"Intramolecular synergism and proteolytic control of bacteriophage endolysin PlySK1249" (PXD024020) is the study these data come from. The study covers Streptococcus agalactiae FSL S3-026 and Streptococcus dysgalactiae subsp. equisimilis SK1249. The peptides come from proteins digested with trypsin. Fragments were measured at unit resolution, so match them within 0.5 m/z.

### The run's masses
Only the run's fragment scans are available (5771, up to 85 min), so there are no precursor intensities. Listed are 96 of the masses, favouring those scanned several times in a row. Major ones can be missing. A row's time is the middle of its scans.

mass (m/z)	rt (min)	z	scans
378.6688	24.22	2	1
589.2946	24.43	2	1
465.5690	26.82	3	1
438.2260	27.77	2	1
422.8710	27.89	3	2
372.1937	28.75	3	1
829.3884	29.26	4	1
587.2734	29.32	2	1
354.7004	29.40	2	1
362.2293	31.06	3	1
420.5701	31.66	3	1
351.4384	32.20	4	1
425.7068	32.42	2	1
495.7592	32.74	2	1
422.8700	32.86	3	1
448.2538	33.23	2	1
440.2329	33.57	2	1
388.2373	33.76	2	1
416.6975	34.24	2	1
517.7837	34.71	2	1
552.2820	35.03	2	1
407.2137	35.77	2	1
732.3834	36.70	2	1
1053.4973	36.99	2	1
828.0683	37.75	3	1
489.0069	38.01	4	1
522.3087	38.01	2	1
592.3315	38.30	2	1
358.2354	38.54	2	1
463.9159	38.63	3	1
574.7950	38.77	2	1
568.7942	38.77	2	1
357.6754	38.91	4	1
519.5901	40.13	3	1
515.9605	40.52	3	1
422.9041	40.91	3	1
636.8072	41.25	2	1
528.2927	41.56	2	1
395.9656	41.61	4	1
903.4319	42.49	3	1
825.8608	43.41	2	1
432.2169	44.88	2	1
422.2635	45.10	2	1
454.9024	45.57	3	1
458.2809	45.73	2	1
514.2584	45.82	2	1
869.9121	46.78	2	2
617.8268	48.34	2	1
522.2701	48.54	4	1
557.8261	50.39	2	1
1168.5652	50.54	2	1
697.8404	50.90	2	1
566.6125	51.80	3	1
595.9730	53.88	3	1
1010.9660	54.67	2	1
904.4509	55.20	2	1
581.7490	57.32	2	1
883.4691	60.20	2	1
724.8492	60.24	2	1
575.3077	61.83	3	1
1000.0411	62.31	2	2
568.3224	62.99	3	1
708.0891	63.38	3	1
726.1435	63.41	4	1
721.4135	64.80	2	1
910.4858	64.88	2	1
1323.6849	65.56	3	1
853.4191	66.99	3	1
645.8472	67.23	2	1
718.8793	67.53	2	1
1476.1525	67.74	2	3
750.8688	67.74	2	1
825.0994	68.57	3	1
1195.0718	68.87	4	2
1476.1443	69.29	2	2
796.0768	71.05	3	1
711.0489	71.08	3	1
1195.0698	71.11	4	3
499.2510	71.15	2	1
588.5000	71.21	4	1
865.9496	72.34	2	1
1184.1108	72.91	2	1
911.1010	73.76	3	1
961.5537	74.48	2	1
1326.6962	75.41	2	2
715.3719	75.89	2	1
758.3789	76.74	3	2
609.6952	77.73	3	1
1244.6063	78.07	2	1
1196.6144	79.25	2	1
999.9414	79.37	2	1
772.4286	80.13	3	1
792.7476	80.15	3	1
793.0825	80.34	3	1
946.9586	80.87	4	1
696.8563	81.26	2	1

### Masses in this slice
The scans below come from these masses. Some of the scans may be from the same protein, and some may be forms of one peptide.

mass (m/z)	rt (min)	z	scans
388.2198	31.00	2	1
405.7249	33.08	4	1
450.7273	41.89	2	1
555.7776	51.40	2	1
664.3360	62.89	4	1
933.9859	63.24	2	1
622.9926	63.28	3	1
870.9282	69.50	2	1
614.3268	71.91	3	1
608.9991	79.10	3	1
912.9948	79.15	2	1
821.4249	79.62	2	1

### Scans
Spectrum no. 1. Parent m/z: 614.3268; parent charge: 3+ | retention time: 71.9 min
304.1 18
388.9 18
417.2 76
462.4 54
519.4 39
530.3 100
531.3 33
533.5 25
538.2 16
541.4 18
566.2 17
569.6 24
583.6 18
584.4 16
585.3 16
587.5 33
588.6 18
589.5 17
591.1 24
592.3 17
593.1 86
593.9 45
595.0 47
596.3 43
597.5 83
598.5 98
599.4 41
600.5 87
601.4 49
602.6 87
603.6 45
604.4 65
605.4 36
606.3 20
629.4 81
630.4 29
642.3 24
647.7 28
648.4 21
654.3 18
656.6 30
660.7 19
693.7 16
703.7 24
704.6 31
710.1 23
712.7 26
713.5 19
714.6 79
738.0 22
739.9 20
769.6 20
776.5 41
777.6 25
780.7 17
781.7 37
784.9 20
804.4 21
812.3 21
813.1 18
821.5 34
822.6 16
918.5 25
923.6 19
Likeliest peptide: AKEGTLGFNFM[Oxidation]VLLER, 0.99
Assignments:
304.1 18 y2
388.9 18 y6^2
417.2 76 y3
462.4 54 y7^2
519.4 39 y8^2
530.3 100 y4
531.3 33 y4 13C
533.5 25 b10^2
538.2 16 none
541.4 18 none
566.2 17 none
569.6 24 none
583.6 18 none
584.4 16 none
585.3 16 none
587.5 33 none
588.6 18 none
589.5 17 none
591.1 24 none
592.3 17 none
593.1 86 y9^2
593.9 45 none
595.0 47 none
596.3 43 none
597.5 83 none
598.5 98 none
599.4 41 none
600.5 87 b6
601.4 49 none
602.6 87 none
603.6 45 none
604.4 65 none
605.4 36 none
606.3 20 none
629.4 81 y5
630.4 29 y5 13C
642.3 24 none
647.7 28 none
648.4 21 none
654.3 18 none
656.6 30 b12^2
660.7 19 none
693.7 16 none
703.7 24 none
704.6 31 none
710.1 23 none
712.7 26 none
713.5 19 none
714.6 79 none
738.0 22 none
739.9 20 none
769.6 20 b14^2
776.5 41 y6
777.6 25 y6 13C
780.7 17 none
781.7 37 none
784.9 20 none
804.4 21 b8
812.3 21 none
813.1 18 none
821.5 34 y14^2
822.6 16 none
918.5 25 b9
923.6 19 y7

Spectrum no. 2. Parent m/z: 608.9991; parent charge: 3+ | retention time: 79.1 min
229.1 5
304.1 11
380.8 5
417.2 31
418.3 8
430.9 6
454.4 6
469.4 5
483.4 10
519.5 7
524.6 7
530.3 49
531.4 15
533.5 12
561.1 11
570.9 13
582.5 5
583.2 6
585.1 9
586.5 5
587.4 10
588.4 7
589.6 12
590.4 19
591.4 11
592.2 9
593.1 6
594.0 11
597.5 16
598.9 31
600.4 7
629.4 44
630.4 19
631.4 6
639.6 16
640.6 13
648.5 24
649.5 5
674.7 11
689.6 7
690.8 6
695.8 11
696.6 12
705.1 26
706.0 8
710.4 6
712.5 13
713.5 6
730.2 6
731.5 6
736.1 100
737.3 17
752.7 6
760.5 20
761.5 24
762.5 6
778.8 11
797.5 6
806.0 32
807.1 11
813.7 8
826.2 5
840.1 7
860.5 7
Against scan 1, this peptide measures about 15.98 Da lighter. Recurring here: that scan's b6, b10^2, y2, y3, y4 and y5. Moved by the same mass, divided by the ion's charge: that scan's b12^2 to 648.5, b14^2 to 761.5, y6 to 760.5, y6^2 to 380.8, y9^2 to 585.1.
Likeliest peptide: AKEGTLGFNFMVLLER, 0.90
Assignments:
229.1 5 none
304.1 11 y2
380.8 5 y6^2
417.2 31 y3
418.3 8 y3 13C
430.9 6 none
454.4 6 none
469.4 5 none
483.4 10 none
519.5 7 none
524.6 7 none
530.3 49 y4
531.4 15 y4 13C
533.5 12 b10^2
561.1 11 none
570.9 13 none
582.5 5 none
583.2 6 none
585.1 9 y9^2
586.5 5 none
587.4 10 none
588.4 7 none
589.6 12 none
590.4 19 none
591.4 11 none
592.2 9 none
593.1 6 none
594.0 11 none
597.5 16 none
598.9 31 b11^2
600.4 7 b6
629.4 44 y5
630.4 19 y5 13C
631.4 6 none
639.6 16 b12-H2O^2
640.6 13 none
648.5 24 b12^2
649.5 5 none
674.7 11 none
689.6 7 none
690.8 6 none
695.8 11 none
696.6 12 none
705.1 26 b13^2
706.0 8 none
710.4 6 none
712.5 13 none
713.5 6 none
730.2 6 none
731.5 6 none
736.1 100 none
737.3 17 none
752.7 6 none
760.5 20 y6
761.5 24 b14^2
762.5 6 none
778.8 11 none
797.5 6 none
806.0 32 none
807.1 11 none
813.7 8 none
826.2 5 b15^2
840.1 7 none
860.5 7 none

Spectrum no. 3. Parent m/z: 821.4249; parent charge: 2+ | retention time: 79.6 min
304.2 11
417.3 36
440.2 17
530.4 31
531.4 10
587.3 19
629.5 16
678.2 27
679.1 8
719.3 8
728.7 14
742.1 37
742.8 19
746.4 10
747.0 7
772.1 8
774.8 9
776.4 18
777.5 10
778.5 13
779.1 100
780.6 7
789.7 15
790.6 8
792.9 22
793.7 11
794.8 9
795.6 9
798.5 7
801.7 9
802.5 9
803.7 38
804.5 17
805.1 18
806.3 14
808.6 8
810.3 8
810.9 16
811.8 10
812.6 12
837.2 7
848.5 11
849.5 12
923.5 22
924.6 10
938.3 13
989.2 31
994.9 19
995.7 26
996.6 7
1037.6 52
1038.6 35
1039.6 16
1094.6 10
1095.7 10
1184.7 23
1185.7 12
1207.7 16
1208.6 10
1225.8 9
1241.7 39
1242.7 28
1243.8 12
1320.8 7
Relative to scan 1, the neutral mass is about 199.12 Da lighter. Shared peaks include scan 1's y2, y3, y4, y5, y6 and y7. Moved by the same mass: scan 1's b9 to 719.3 (b7 here).
Likeliest peptide: EGTLGFNFM[Oxidation]VLLER, 0.99
Assignments:
304.2 11 y2
417.3 36 y3
440.2 17 b5-H2O
530.4 31 y4
531.4 10 y4 13C
587.3 19 b6-H2O
629.5 16 y5
678.2 27 y11^2
679.1 8 none
719.3 8 b7
728.7 14 y12^2
742.1 37 none
742.8 19 none
746.4 10 none
747.0 7 none
772.1 8 none
774.8 9 none
776.4 18 y6
777.5 10 y6 13C
778.5 13 none
779.1 100 none
780.6 7 none
789.7 15 none
790.6 8 none
792.9 22 none
793.7 11 none
794.8 9 none
795.6 9 none
798.5 7 none
801.7 9 none
802.5 9 none
803.7 38 none
804.5 17 none
805.1 18 none
806.3 14 none
808.6 8 none
810.3 8 none
810.9 16 none
811.8 10 none
812.6 12 precursor-H2O^2
837.2 7 none
848.5 11 b8-H2O
849.5 12 b8-NH3
923.5 22 y7
924.6 10 y7 13C
938.3 13 none
989.2 31 none
994.9 19 none
995.7 26 none
996.6 7 none
1037.6 52 y8
1038.6 35 y8 13C
1039.6 16 none
1094.6 10 b10-H2O
1095.7 10 none
1184.7 23 y9
1185.7 12 y9 13C
1207.7 16 b11-H2O
1208.6 10 none
1225.8 9 b11
1241.7 39 y10
1242.7 28 y10 13C
1243.8 12 none
1320.8 7 b12-H2O

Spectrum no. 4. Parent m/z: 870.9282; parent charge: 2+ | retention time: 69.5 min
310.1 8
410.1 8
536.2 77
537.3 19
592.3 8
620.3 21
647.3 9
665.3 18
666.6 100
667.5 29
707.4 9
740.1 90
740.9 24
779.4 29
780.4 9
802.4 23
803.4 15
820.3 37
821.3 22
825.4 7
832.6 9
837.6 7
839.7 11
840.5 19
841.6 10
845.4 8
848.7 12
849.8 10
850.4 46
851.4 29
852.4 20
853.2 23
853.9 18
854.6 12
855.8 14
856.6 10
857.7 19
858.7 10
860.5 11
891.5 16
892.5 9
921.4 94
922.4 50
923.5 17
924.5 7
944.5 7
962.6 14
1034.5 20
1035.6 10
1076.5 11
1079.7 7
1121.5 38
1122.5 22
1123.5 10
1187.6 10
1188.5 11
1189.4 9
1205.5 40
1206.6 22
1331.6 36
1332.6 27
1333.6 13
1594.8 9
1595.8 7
Likeliest peptide: FDFPISIAANEPEYK, 0.99
Assignments:
310.1 8 y2
410.1 8 b3
536.2 77 y4
537.3 19 y4 13C
592.3 8 a5
620.3 21 b5
647.3 9 y5-H2O
665.3 18 y5
666.6 100 y12^2
667.5 29 none
707.4 9 b6
740.1 90 y13^2
740.9 24 none
779.4 29 y6
780.4 9 y6 13C
802.4 23 b7-H2O
803.4 15 b7-H2O 13C
820.3 37 b7
821.3 22 b7 13C
825.4 7 none
832.6 9 none
837.6 7 none
839.7 11 none
840.5 19 none
841.6 10 none
845.4 8 none
848.7 12 none
849.8 10 none
850.4 46 y7
851.4 29 y7 13C
852.4 20 none
853.2 23 none
853.9 18 none
854.6 12 none
855.8 14 none
856.6 10 none
857.7 19 none
858.7 10 none
860.5 11 none
891.5 16 b8
892.5 9 b8 13C
921.4 94 y8
922.4 50 y8 13C
923.5 17 none
924.5 7 none
944.5 7 b9-H2O
962.6 14 b9
1034.5 20 y9
1035.6 10 y9 13C
1076.5 11 b10
1079.7 7 none
1121.5 38 y10
1122.5 22 y10 13C
1123.5 10 none
1187.6 10 b11-H2O
1188.5 11 b11-NH3
1189.4 9 b11-NH3 13C
1205.5 40 b11
1206.6 22 b11 13C
1331.6 36 y12
1332.6 27 y12 13C
1333.6 13 none
1594.8 9 b14
1595.8 7 b14 13C

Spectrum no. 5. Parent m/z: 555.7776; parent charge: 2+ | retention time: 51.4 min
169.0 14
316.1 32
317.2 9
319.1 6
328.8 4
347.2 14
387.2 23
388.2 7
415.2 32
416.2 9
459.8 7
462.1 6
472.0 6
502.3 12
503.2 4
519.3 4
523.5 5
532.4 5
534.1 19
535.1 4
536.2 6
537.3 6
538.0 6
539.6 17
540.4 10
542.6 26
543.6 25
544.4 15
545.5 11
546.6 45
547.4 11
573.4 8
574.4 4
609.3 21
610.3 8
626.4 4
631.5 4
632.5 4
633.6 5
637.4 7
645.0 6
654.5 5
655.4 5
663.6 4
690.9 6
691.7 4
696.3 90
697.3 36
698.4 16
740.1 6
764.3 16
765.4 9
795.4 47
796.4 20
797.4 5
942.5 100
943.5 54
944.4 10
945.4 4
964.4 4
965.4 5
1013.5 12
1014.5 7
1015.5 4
Likeliest peptide: PAFVSFDAEK, 0.99
Assignments:
169.0 14 b2
316.1 32 b3
317.2 9 none
319.1 6 none
328.8 4 none
347.2 14 y3
387.2 23 a4
388.2 7 none
415.2 32 b4
416.2 9 b4 13C
459.8 7 none
462.1 6 y4
472.0 6 none
502.3 12 b5
503.2 4 b5 13C
519.3 4 none
523.5 5 none
532.4 5 none
534.1 19 none
535.1 4 none
536.2 6 none
537.3 6 none
538.0 6 none
539.6 17 none
540.4 10 none
542.6 26 none
543.6 25 none
544.4 15 none
545.5 11 none
546.6 45 precursor-H2O^2
547.4 11 none
573.4 8 none
574.4 4 none
609.3 21 y5
610.3 8 y5 13C
626.4 4 none
631.5 4 b6-H2O
632.5 4 none
633.6 5 none
637.4 7 none
645.0 6 none
654.5 5 none
655.4 5 none
663.6 4 none
690.9 6 none
691.7 4 none
696.3 90 y6
697.3 36 y6 13C
698.4 16 none
740.1 6 none
764.3 16 b7
765.4 9 b7 13C
795.4 47 y7
796.4 20 y7 13C
797.4 5 none
942.5 100 y8
943.5 54 y8 13C
944.4 10 none
945.4 4 none
964.4 4 b9
965.4 5 none
1013.5 12 y9
1014.5 7 y9 13C
1015.5 4 none

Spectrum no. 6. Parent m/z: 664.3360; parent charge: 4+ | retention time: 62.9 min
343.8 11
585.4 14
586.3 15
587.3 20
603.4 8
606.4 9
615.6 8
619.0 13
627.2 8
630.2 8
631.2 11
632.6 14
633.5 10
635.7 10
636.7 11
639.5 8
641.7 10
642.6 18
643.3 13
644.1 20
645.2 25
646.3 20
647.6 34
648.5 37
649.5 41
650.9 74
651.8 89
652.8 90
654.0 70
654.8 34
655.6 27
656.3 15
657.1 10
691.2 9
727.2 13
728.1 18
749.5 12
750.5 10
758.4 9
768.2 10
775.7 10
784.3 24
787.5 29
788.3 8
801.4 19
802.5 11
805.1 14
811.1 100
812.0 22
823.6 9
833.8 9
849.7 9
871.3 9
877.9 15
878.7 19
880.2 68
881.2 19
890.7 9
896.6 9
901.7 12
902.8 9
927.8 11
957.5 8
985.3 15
Likeliest peptide: SHAIEETKPFSILLMGVDTGSEHR, 0.99
Assignments:
343.8 11 none
585.4 14 y5
586.3 15 none
587.3 20 none
603.4 8 none
606.4 9 none
615.6 8 none
619.0 13 none
627.2 8 none
630.2 8 none
631.2 11 none
632.6 14 none
633.5 10 none
635.7 10 none
636.7 11 none
639.5 8 none
641.7 10 none
642.6 18 none
643.3 13 none
644.1 20 none
645.2 25 none
646.3 20 none
647.6 34 none
648.5 37 none
649.5 41 none
650.9 74 none
651.8 89 none
652.8 90 none
654.0 70 none
654.8 34 none
655.6 27 none
656.3 15 none
657.1 10 none
691.2 9 none
727.2 13 none
728.1 18 none
749.5 12 none
750.5 10 none
758.4 9 none
768.2 10 none
775.7 10 none
784.3 24 b14^2 or y7-NH3
787.5 29 none
788.3 8 none
801.4 19 y7
802.5 11 y7 13C
805.1 14 none
811.1 100 y22^3
812.0 22 none
823.6 9 none
833.8 9 none
849.7 9 b15^2
871.3 9 none
877.9 15 b16^2
878.7 19 none
880.2 68 y16^2
881.2 19 none
890.7 9 none
896.6 9 b8
901.7 12 none
902.8 9 none
927.8 11 b17^2
957.5 8 y9
985.3 15 b18^2

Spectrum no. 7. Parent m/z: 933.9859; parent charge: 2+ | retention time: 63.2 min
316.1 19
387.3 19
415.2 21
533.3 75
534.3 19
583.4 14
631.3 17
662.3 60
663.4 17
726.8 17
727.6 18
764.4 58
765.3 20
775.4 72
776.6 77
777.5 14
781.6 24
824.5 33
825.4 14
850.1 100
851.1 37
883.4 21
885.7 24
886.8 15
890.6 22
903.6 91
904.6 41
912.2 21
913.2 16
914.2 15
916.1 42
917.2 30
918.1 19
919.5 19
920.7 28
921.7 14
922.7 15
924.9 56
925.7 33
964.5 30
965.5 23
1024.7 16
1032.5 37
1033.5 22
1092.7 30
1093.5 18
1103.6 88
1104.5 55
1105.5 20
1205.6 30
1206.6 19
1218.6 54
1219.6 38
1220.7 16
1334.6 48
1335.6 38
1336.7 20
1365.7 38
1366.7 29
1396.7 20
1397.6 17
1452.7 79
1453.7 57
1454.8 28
Against scan 5, the neutral mass is about 756.42 Da heavier. The peaks in common include that scan's b3, b4, b7 and b9. Moved by the same mass: that scan's y3 to 1103.6 (y10 here), y4 to 1218.6 (y11 here), y5 to 1365.7 (y12 here), y6 to 1452.7 (y13 here).
Likeliest peptide: PAFVSFDAEKLEGSLTR, 0.99
Assignments:
316.1 19 b3
387.3 19 a4
415.2 21 b4
533.3 75 y5
534.3 19 y5 13C
583.4 14 none
631.3 17 b6-H2O
662.3 60 y6
663.4 17 y6 13C
726.8 17 y13^2
727.6 18 none
764.4 58 b7
765.3 20 b7 13C
775.4 72 y7
776.6 77 y14^2
777.5 14 none
781.6 24 none
824.5 33 none
825.4 14 none
850.1 100 y15^2
851.1 37 none
883.4 21 none
885.7 24 y16^2
886.8 15 none
890.6 22 none
903.6 91 y8
904.6 41 y8 13C
912.2 21 none
913.2 16 none
914.2 15 none
916.1 42 none
917.2 30 none
918.1 19 none
919.5 19 none
920.7 28 none
921.7 14 none
922.7 15 none
924.9 56 precursor-H2O^2
925.7 33 none
964.5 30 b9
965.5 23 b9 13C
1024.7 16 none
1032.5 37 y9
1033.5 22 y9 13C
1092.7 30 b10
1093.5 18 none
1103.6 88 y10
1104.5 55 y10 13C
1105.5 20 none
1205.6 30 b11
1206.6 19 b11 13C
1218.6 54 y11
1219.6 38 y11 13C
1220.7 16 none
1334.6 48 b12
1335.6 38 b12 13C
1336.7 20 none
1365.7 38 y12
1366.7 29 y12 13C
1396.7 20 none
1397.6 17 none
1452.7 79 y13
1453.7 57 y13 13C
1454.8 28 none

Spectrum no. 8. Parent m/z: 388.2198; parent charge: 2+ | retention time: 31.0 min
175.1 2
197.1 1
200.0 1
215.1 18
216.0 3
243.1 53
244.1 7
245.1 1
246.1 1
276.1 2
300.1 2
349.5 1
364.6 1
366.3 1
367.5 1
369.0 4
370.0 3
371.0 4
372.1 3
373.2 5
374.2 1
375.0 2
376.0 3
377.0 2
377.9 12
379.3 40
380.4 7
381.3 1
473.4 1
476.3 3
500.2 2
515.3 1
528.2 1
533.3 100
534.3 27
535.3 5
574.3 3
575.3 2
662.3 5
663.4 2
Compared with scan 7, this peptide measures about 1091.53 Da lighter. Recurring here: that scan's y5 and y6. Moved by the same mass: scan 7's b12 to 243.1 (b2 here).
Likeliest peptide: LEGSLTR, 0.98
Assignments:
175.1 2 none
197.1 1 none
200.0 1 none
215.1 18 a2
216.0 3 none
243.1 53 b2
244.1 7 none
245.1 1 none
246.1 1 none
276.1 2 y2
300.1 2 b3
349.5 1 none
364.6 1 none
366.3 1 none
367.5 1 none
369.0 4 none
370.0 3 none
371.0 4 none
372.1 3 none
373.2 5 none
374.2 1 none
375.0 2 none
376.0 3 none
377.0 2 none
377.9 12 none
379.3 40 precursor-H2O^2
380.4 7 none
381.3 1 none
473.4 1 none
476.3 3 y4
500.2 2 none
515.3 1 none
528.2 1 none
533.3 100 y5
534.3 27 y5 13C
535.3 5 none
574.3 3 none
575.3 2 none
662.3 5 y6
663.4 2 y6 13C

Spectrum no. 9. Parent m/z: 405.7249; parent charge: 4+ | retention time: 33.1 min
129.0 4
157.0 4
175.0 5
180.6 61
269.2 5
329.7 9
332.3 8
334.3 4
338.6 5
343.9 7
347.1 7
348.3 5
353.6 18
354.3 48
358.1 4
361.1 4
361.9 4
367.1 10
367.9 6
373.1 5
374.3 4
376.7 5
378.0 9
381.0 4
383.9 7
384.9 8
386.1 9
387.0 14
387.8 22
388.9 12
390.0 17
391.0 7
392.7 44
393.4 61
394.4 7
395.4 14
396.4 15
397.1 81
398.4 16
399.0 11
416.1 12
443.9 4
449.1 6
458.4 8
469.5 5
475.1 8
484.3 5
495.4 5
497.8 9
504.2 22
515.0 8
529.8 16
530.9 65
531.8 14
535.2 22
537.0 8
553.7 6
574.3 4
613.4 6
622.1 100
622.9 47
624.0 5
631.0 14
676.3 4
Likeliest peptide: QFVNHGHILVDGKR, 0.98
Assignments:
129.0 4 none
157.0 4 none
175.0 5 y1
180.6 61 y3^2
269.2 5 none
329.7 9 none
332.3 8 none
334.3 4 none
338.6 5 none
343.9 7 none
347.1 7 none
348.3 5 none
353.6 18 none
354.3 48 none
358.1 4 none
361.1 4 none
361.9 4 none
367.1 10 none
367.9 6 none
373.1 5 none
374.3 4 none
376.7 5 none
378.0 9 y10^3
381.0 4 none
383.9 7 none
384.9 8 none
386.1 9 none
387.0 14 none
387.8 22 none
388.9 12 none
390.0 17 none
391.0 7 none
392.7 44 none
393.4 61 none
394.4 7 none
395.4 14 none
396.4 15 none
397.1 81 none
398.4 16 none
399.0 11 none
416.1 12 y11^3
443.9 4 none
449.1 6 none
458.4 8 none
469.5 5 y8^2
475.1 8 y4
484.3 5 none
495.4 5 none
497.8 9 y9^2
504.2 22 none
515.0 8 b9-H2O^2
529.8 16 none
530.9 65 none
531.8 14 none
535.2 22 none
537.0 8 none
553.7 6 none
574.3 4 y5
613.4 6 none
622.1 100 b11-H2O^2
622.9 47 none
624.0 5 none
631.0 14 b11^2
676.3 4 none

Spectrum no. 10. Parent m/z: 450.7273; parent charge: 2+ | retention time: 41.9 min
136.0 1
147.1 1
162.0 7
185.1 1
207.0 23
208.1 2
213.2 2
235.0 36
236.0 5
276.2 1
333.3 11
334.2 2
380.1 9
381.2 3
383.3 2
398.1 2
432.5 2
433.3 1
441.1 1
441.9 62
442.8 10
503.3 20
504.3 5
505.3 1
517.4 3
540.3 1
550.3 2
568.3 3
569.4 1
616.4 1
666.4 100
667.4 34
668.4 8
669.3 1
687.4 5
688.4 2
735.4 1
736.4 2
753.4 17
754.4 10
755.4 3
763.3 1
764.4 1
Likeliest peptide: FSYGLGEK, 0.99
Assignments:
136.0 1 none
147.1 1 none
162.0 7 none
185.1 1 none
207.0 23 a2
208.1 2 none
213.2 2 none
235.0 36 b2
236.0 5 none
276.2 1 none
333.3 11 y3
334.2 2 none
380.1 9 b3-H2O
381.2 3 none
383.3 2 none
398.1 2 none
432.5 2 none
433.3 1 none
441.1 1 none
441.9 62 precursor-H2O^2
442.8 10 none
503.3 20 y5
504.3 5 y5 13C
505.3 1 none
517.4 3 none
540.3 1 none
550.3 2 none
568.3 3 b5
569.4 1 b5 13C
616.4 1 none
666.4 100 y6
667.4 34 y6 13C
668.4 8 none
669.3 1 none
687.4 5 none
688.4 2 none
735.4 1 none
736.4 2 none
753.4 17 y7
754.4 10 b7
755.4 3 b7 13C
763.3 1 none
764.4 1 none

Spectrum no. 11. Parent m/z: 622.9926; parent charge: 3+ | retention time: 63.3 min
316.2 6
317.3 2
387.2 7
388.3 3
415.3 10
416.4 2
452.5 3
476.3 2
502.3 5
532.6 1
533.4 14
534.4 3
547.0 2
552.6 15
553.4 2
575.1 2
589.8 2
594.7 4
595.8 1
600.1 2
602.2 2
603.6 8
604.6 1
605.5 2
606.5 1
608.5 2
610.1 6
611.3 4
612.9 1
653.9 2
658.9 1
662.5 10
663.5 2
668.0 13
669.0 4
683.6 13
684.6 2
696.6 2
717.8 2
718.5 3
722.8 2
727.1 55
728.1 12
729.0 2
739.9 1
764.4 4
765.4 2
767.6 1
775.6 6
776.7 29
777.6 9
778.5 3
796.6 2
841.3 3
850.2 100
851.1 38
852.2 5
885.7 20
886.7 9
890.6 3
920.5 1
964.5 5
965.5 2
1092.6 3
The same neutral mass as scan 7, at another charge and at about the same time. The peaks in common include that scan's b10, y5, y6, y7, y13^2, y14^2, y15^2 and y16^2.
Likeliest peptide: PAFVSFDAEKLEGSLTR, 0.99
Assignments:
316.2 6 b3
317.3 2 none
387.2 7 none
388.3 3 none
415.3 10 b4
416.4 2 b4 13C
452.5 3 y8^2
476.3 2 y4
502.3 5 b5
532.6 1 none
533.4 14 y5
534.4 3 y5 13C
547.0 2 none
552.6 15 y10^2
553.4 2 none
575.1 2 none
589.8 2 none
594.7 4 none
595.8 1 none
600.1 2 none
602.2 2 none
603.6 8 b11^2
604.6 1 none
605.5 2 none
606.5 1 none
608.5 2 none
610.1 6 y11^2
611.3 4 none
612.9 1 none
653.9 2 none
658.9 1 none
662.5 10 y6
663.5 2 y6 13C
668.0 13 b12^2
669.0 4 none
683.6 13 y12^2
684.6 2 none
696.6 2 b13^2
717.8 2 none
718.5 3 none
722.8 2 none
727.1 55 y13^2
728.1 12 none
729.0 2 none
739.9 1 none
764.4 4 b7
765.4 2 b7 13C
767.6 1 none
775.6 6 y7
776.7 29 y14^2
777.6 9 none
778.5 3 none
796.6 2 b15^2
841.3 3 none
850.2 100 y15^2
851.1 38 none
852.2 5 none
885.7 20 y16^2
886.7 9 none
890.6 3 none
920.5 1 none
964.5 5 b9
965.5 2 b9 13C
1092.6 3 b10

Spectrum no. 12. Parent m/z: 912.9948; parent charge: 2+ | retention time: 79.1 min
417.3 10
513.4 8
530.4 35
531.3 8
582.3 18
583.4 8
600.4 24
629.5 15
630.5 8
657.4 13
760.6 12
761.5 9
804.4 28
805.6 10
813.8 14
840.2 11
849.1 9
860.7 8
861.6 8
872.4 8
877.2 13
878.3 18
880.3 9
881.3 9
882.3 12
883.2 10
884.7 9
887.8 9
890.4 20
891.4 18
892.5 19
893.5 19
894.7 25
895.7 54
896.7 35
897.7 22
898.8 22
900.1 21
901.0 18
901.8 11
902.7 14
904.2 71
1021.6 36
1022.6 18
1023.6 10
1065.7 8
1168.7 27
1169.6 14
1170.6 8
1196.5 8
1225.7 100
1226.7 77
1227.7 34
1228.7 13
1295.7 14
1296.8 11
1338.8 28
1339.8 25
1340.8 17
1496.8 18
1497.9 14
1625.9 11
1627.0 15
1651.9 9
Same neutral mass as scan 2, in a different charge state and at about the same time. The peaks in common include that scan's b6, y3, y4, y5 and y6.
Likeliest peptide: AKEGTLGFNFMVLLER, 0.99
Assignments:
417.3 10 y3
513.4 8 none
530.4 35 y4
531.3 8 y4 13C
582.3 18 b6-H2O
583.4 8 none
600.4 24 b6
629.5 15 y5
630.5 8 y5 13C
657.4 13 b7
760.6 12 y6
761.5 9 none
804.4 28 b8
805.6 10 b8 13C
813.8 14 none
840.2 11 none
849.1 9 none
860.7 8 none
861.6 8 none
872.4 8 none
877.2 13 none
878.3 18 none
880.3 9 none
881.3 9 none
882.3 12 none
883.2 10 none
884.7 9 none
887.8 9 none
890.4 20 none
891.4 18 none
892.5 19 none
893.5 19 none
894.7 25 none
895.7 54 none
896.7 35 none
897.7 22 none
898.8 22 none
900.1 21 none
901.0 18 none
901.8 11 none
902.7 14 none
904.2 71 precursor-H2O^2
1021.6 36 y8
1022.6 18 y8 13C
1023.6 10 none
1065.7 8 none
1168.7 27 y9
1169.6 14 y9 13C
1170.6 8 none
1196.5 8 b11
1225.7 100 y10
1226.7 77 y10 13C
1227.7 34 none
1228.7 13 none
1295.7 14 b12
1296.8 11 b12 13C
1338.8 28 y11
1339.8 25 y11 13C
1340.8 17 none
1496.8 18 y13
1497.9 14 y13 13C
1625.9 11 y14
1627.0 15 none
1651.9 9 none

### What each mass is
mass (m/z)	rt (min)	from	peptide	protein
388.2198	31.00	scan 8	LEGSLTR	rpsD
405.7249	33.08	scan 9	QFVNHGHILVDGKR	rpsD
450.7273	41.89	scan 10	FSYGLGEK	rpsD
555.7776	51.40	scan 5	PAFVSFDAEK	rpsD
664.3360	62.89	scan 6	SHAIEETKPFSILLMGVDTGSEHR	Transporter (A0AAW3HRB5)
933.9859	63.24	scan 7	PAFVSFDAEKLEGSLTR	rpsD
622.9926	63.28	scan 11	PAFVSFDAEKLEGSLTR	rpsD
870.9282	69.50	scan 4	FDFPISIAANEPEYK	Transporter (A0AAW3HRB5)
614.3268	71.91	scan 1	AKEGTLGFNFM[Oxidation]VLLER	rpsD
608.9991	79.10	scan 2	AKEGTLGFNFMVLLER	rpsD
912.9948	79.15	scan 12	AKEGTLGFNFMVLLER	rpsD
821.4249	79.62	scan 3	EGTLGFNFM[Oxidation]VLLER	rpsD

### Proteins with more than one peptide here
- Scans 1, 2, 3, 5, 7, 8, 9, 10, 11 and 12: 7 peptides of Small ribosomal subunit protein uS4 (rpsD, Q8E2M6). These scans cover residues 59-66, 78-93, 113-126 and 163-179 of its 203 residues.
- Scans 4 and 6: 2 peptides of Transporter (WA45_09335, A0AAW3HRB5). These scans cover residues 51-74 and 176-190 of its 435 residues.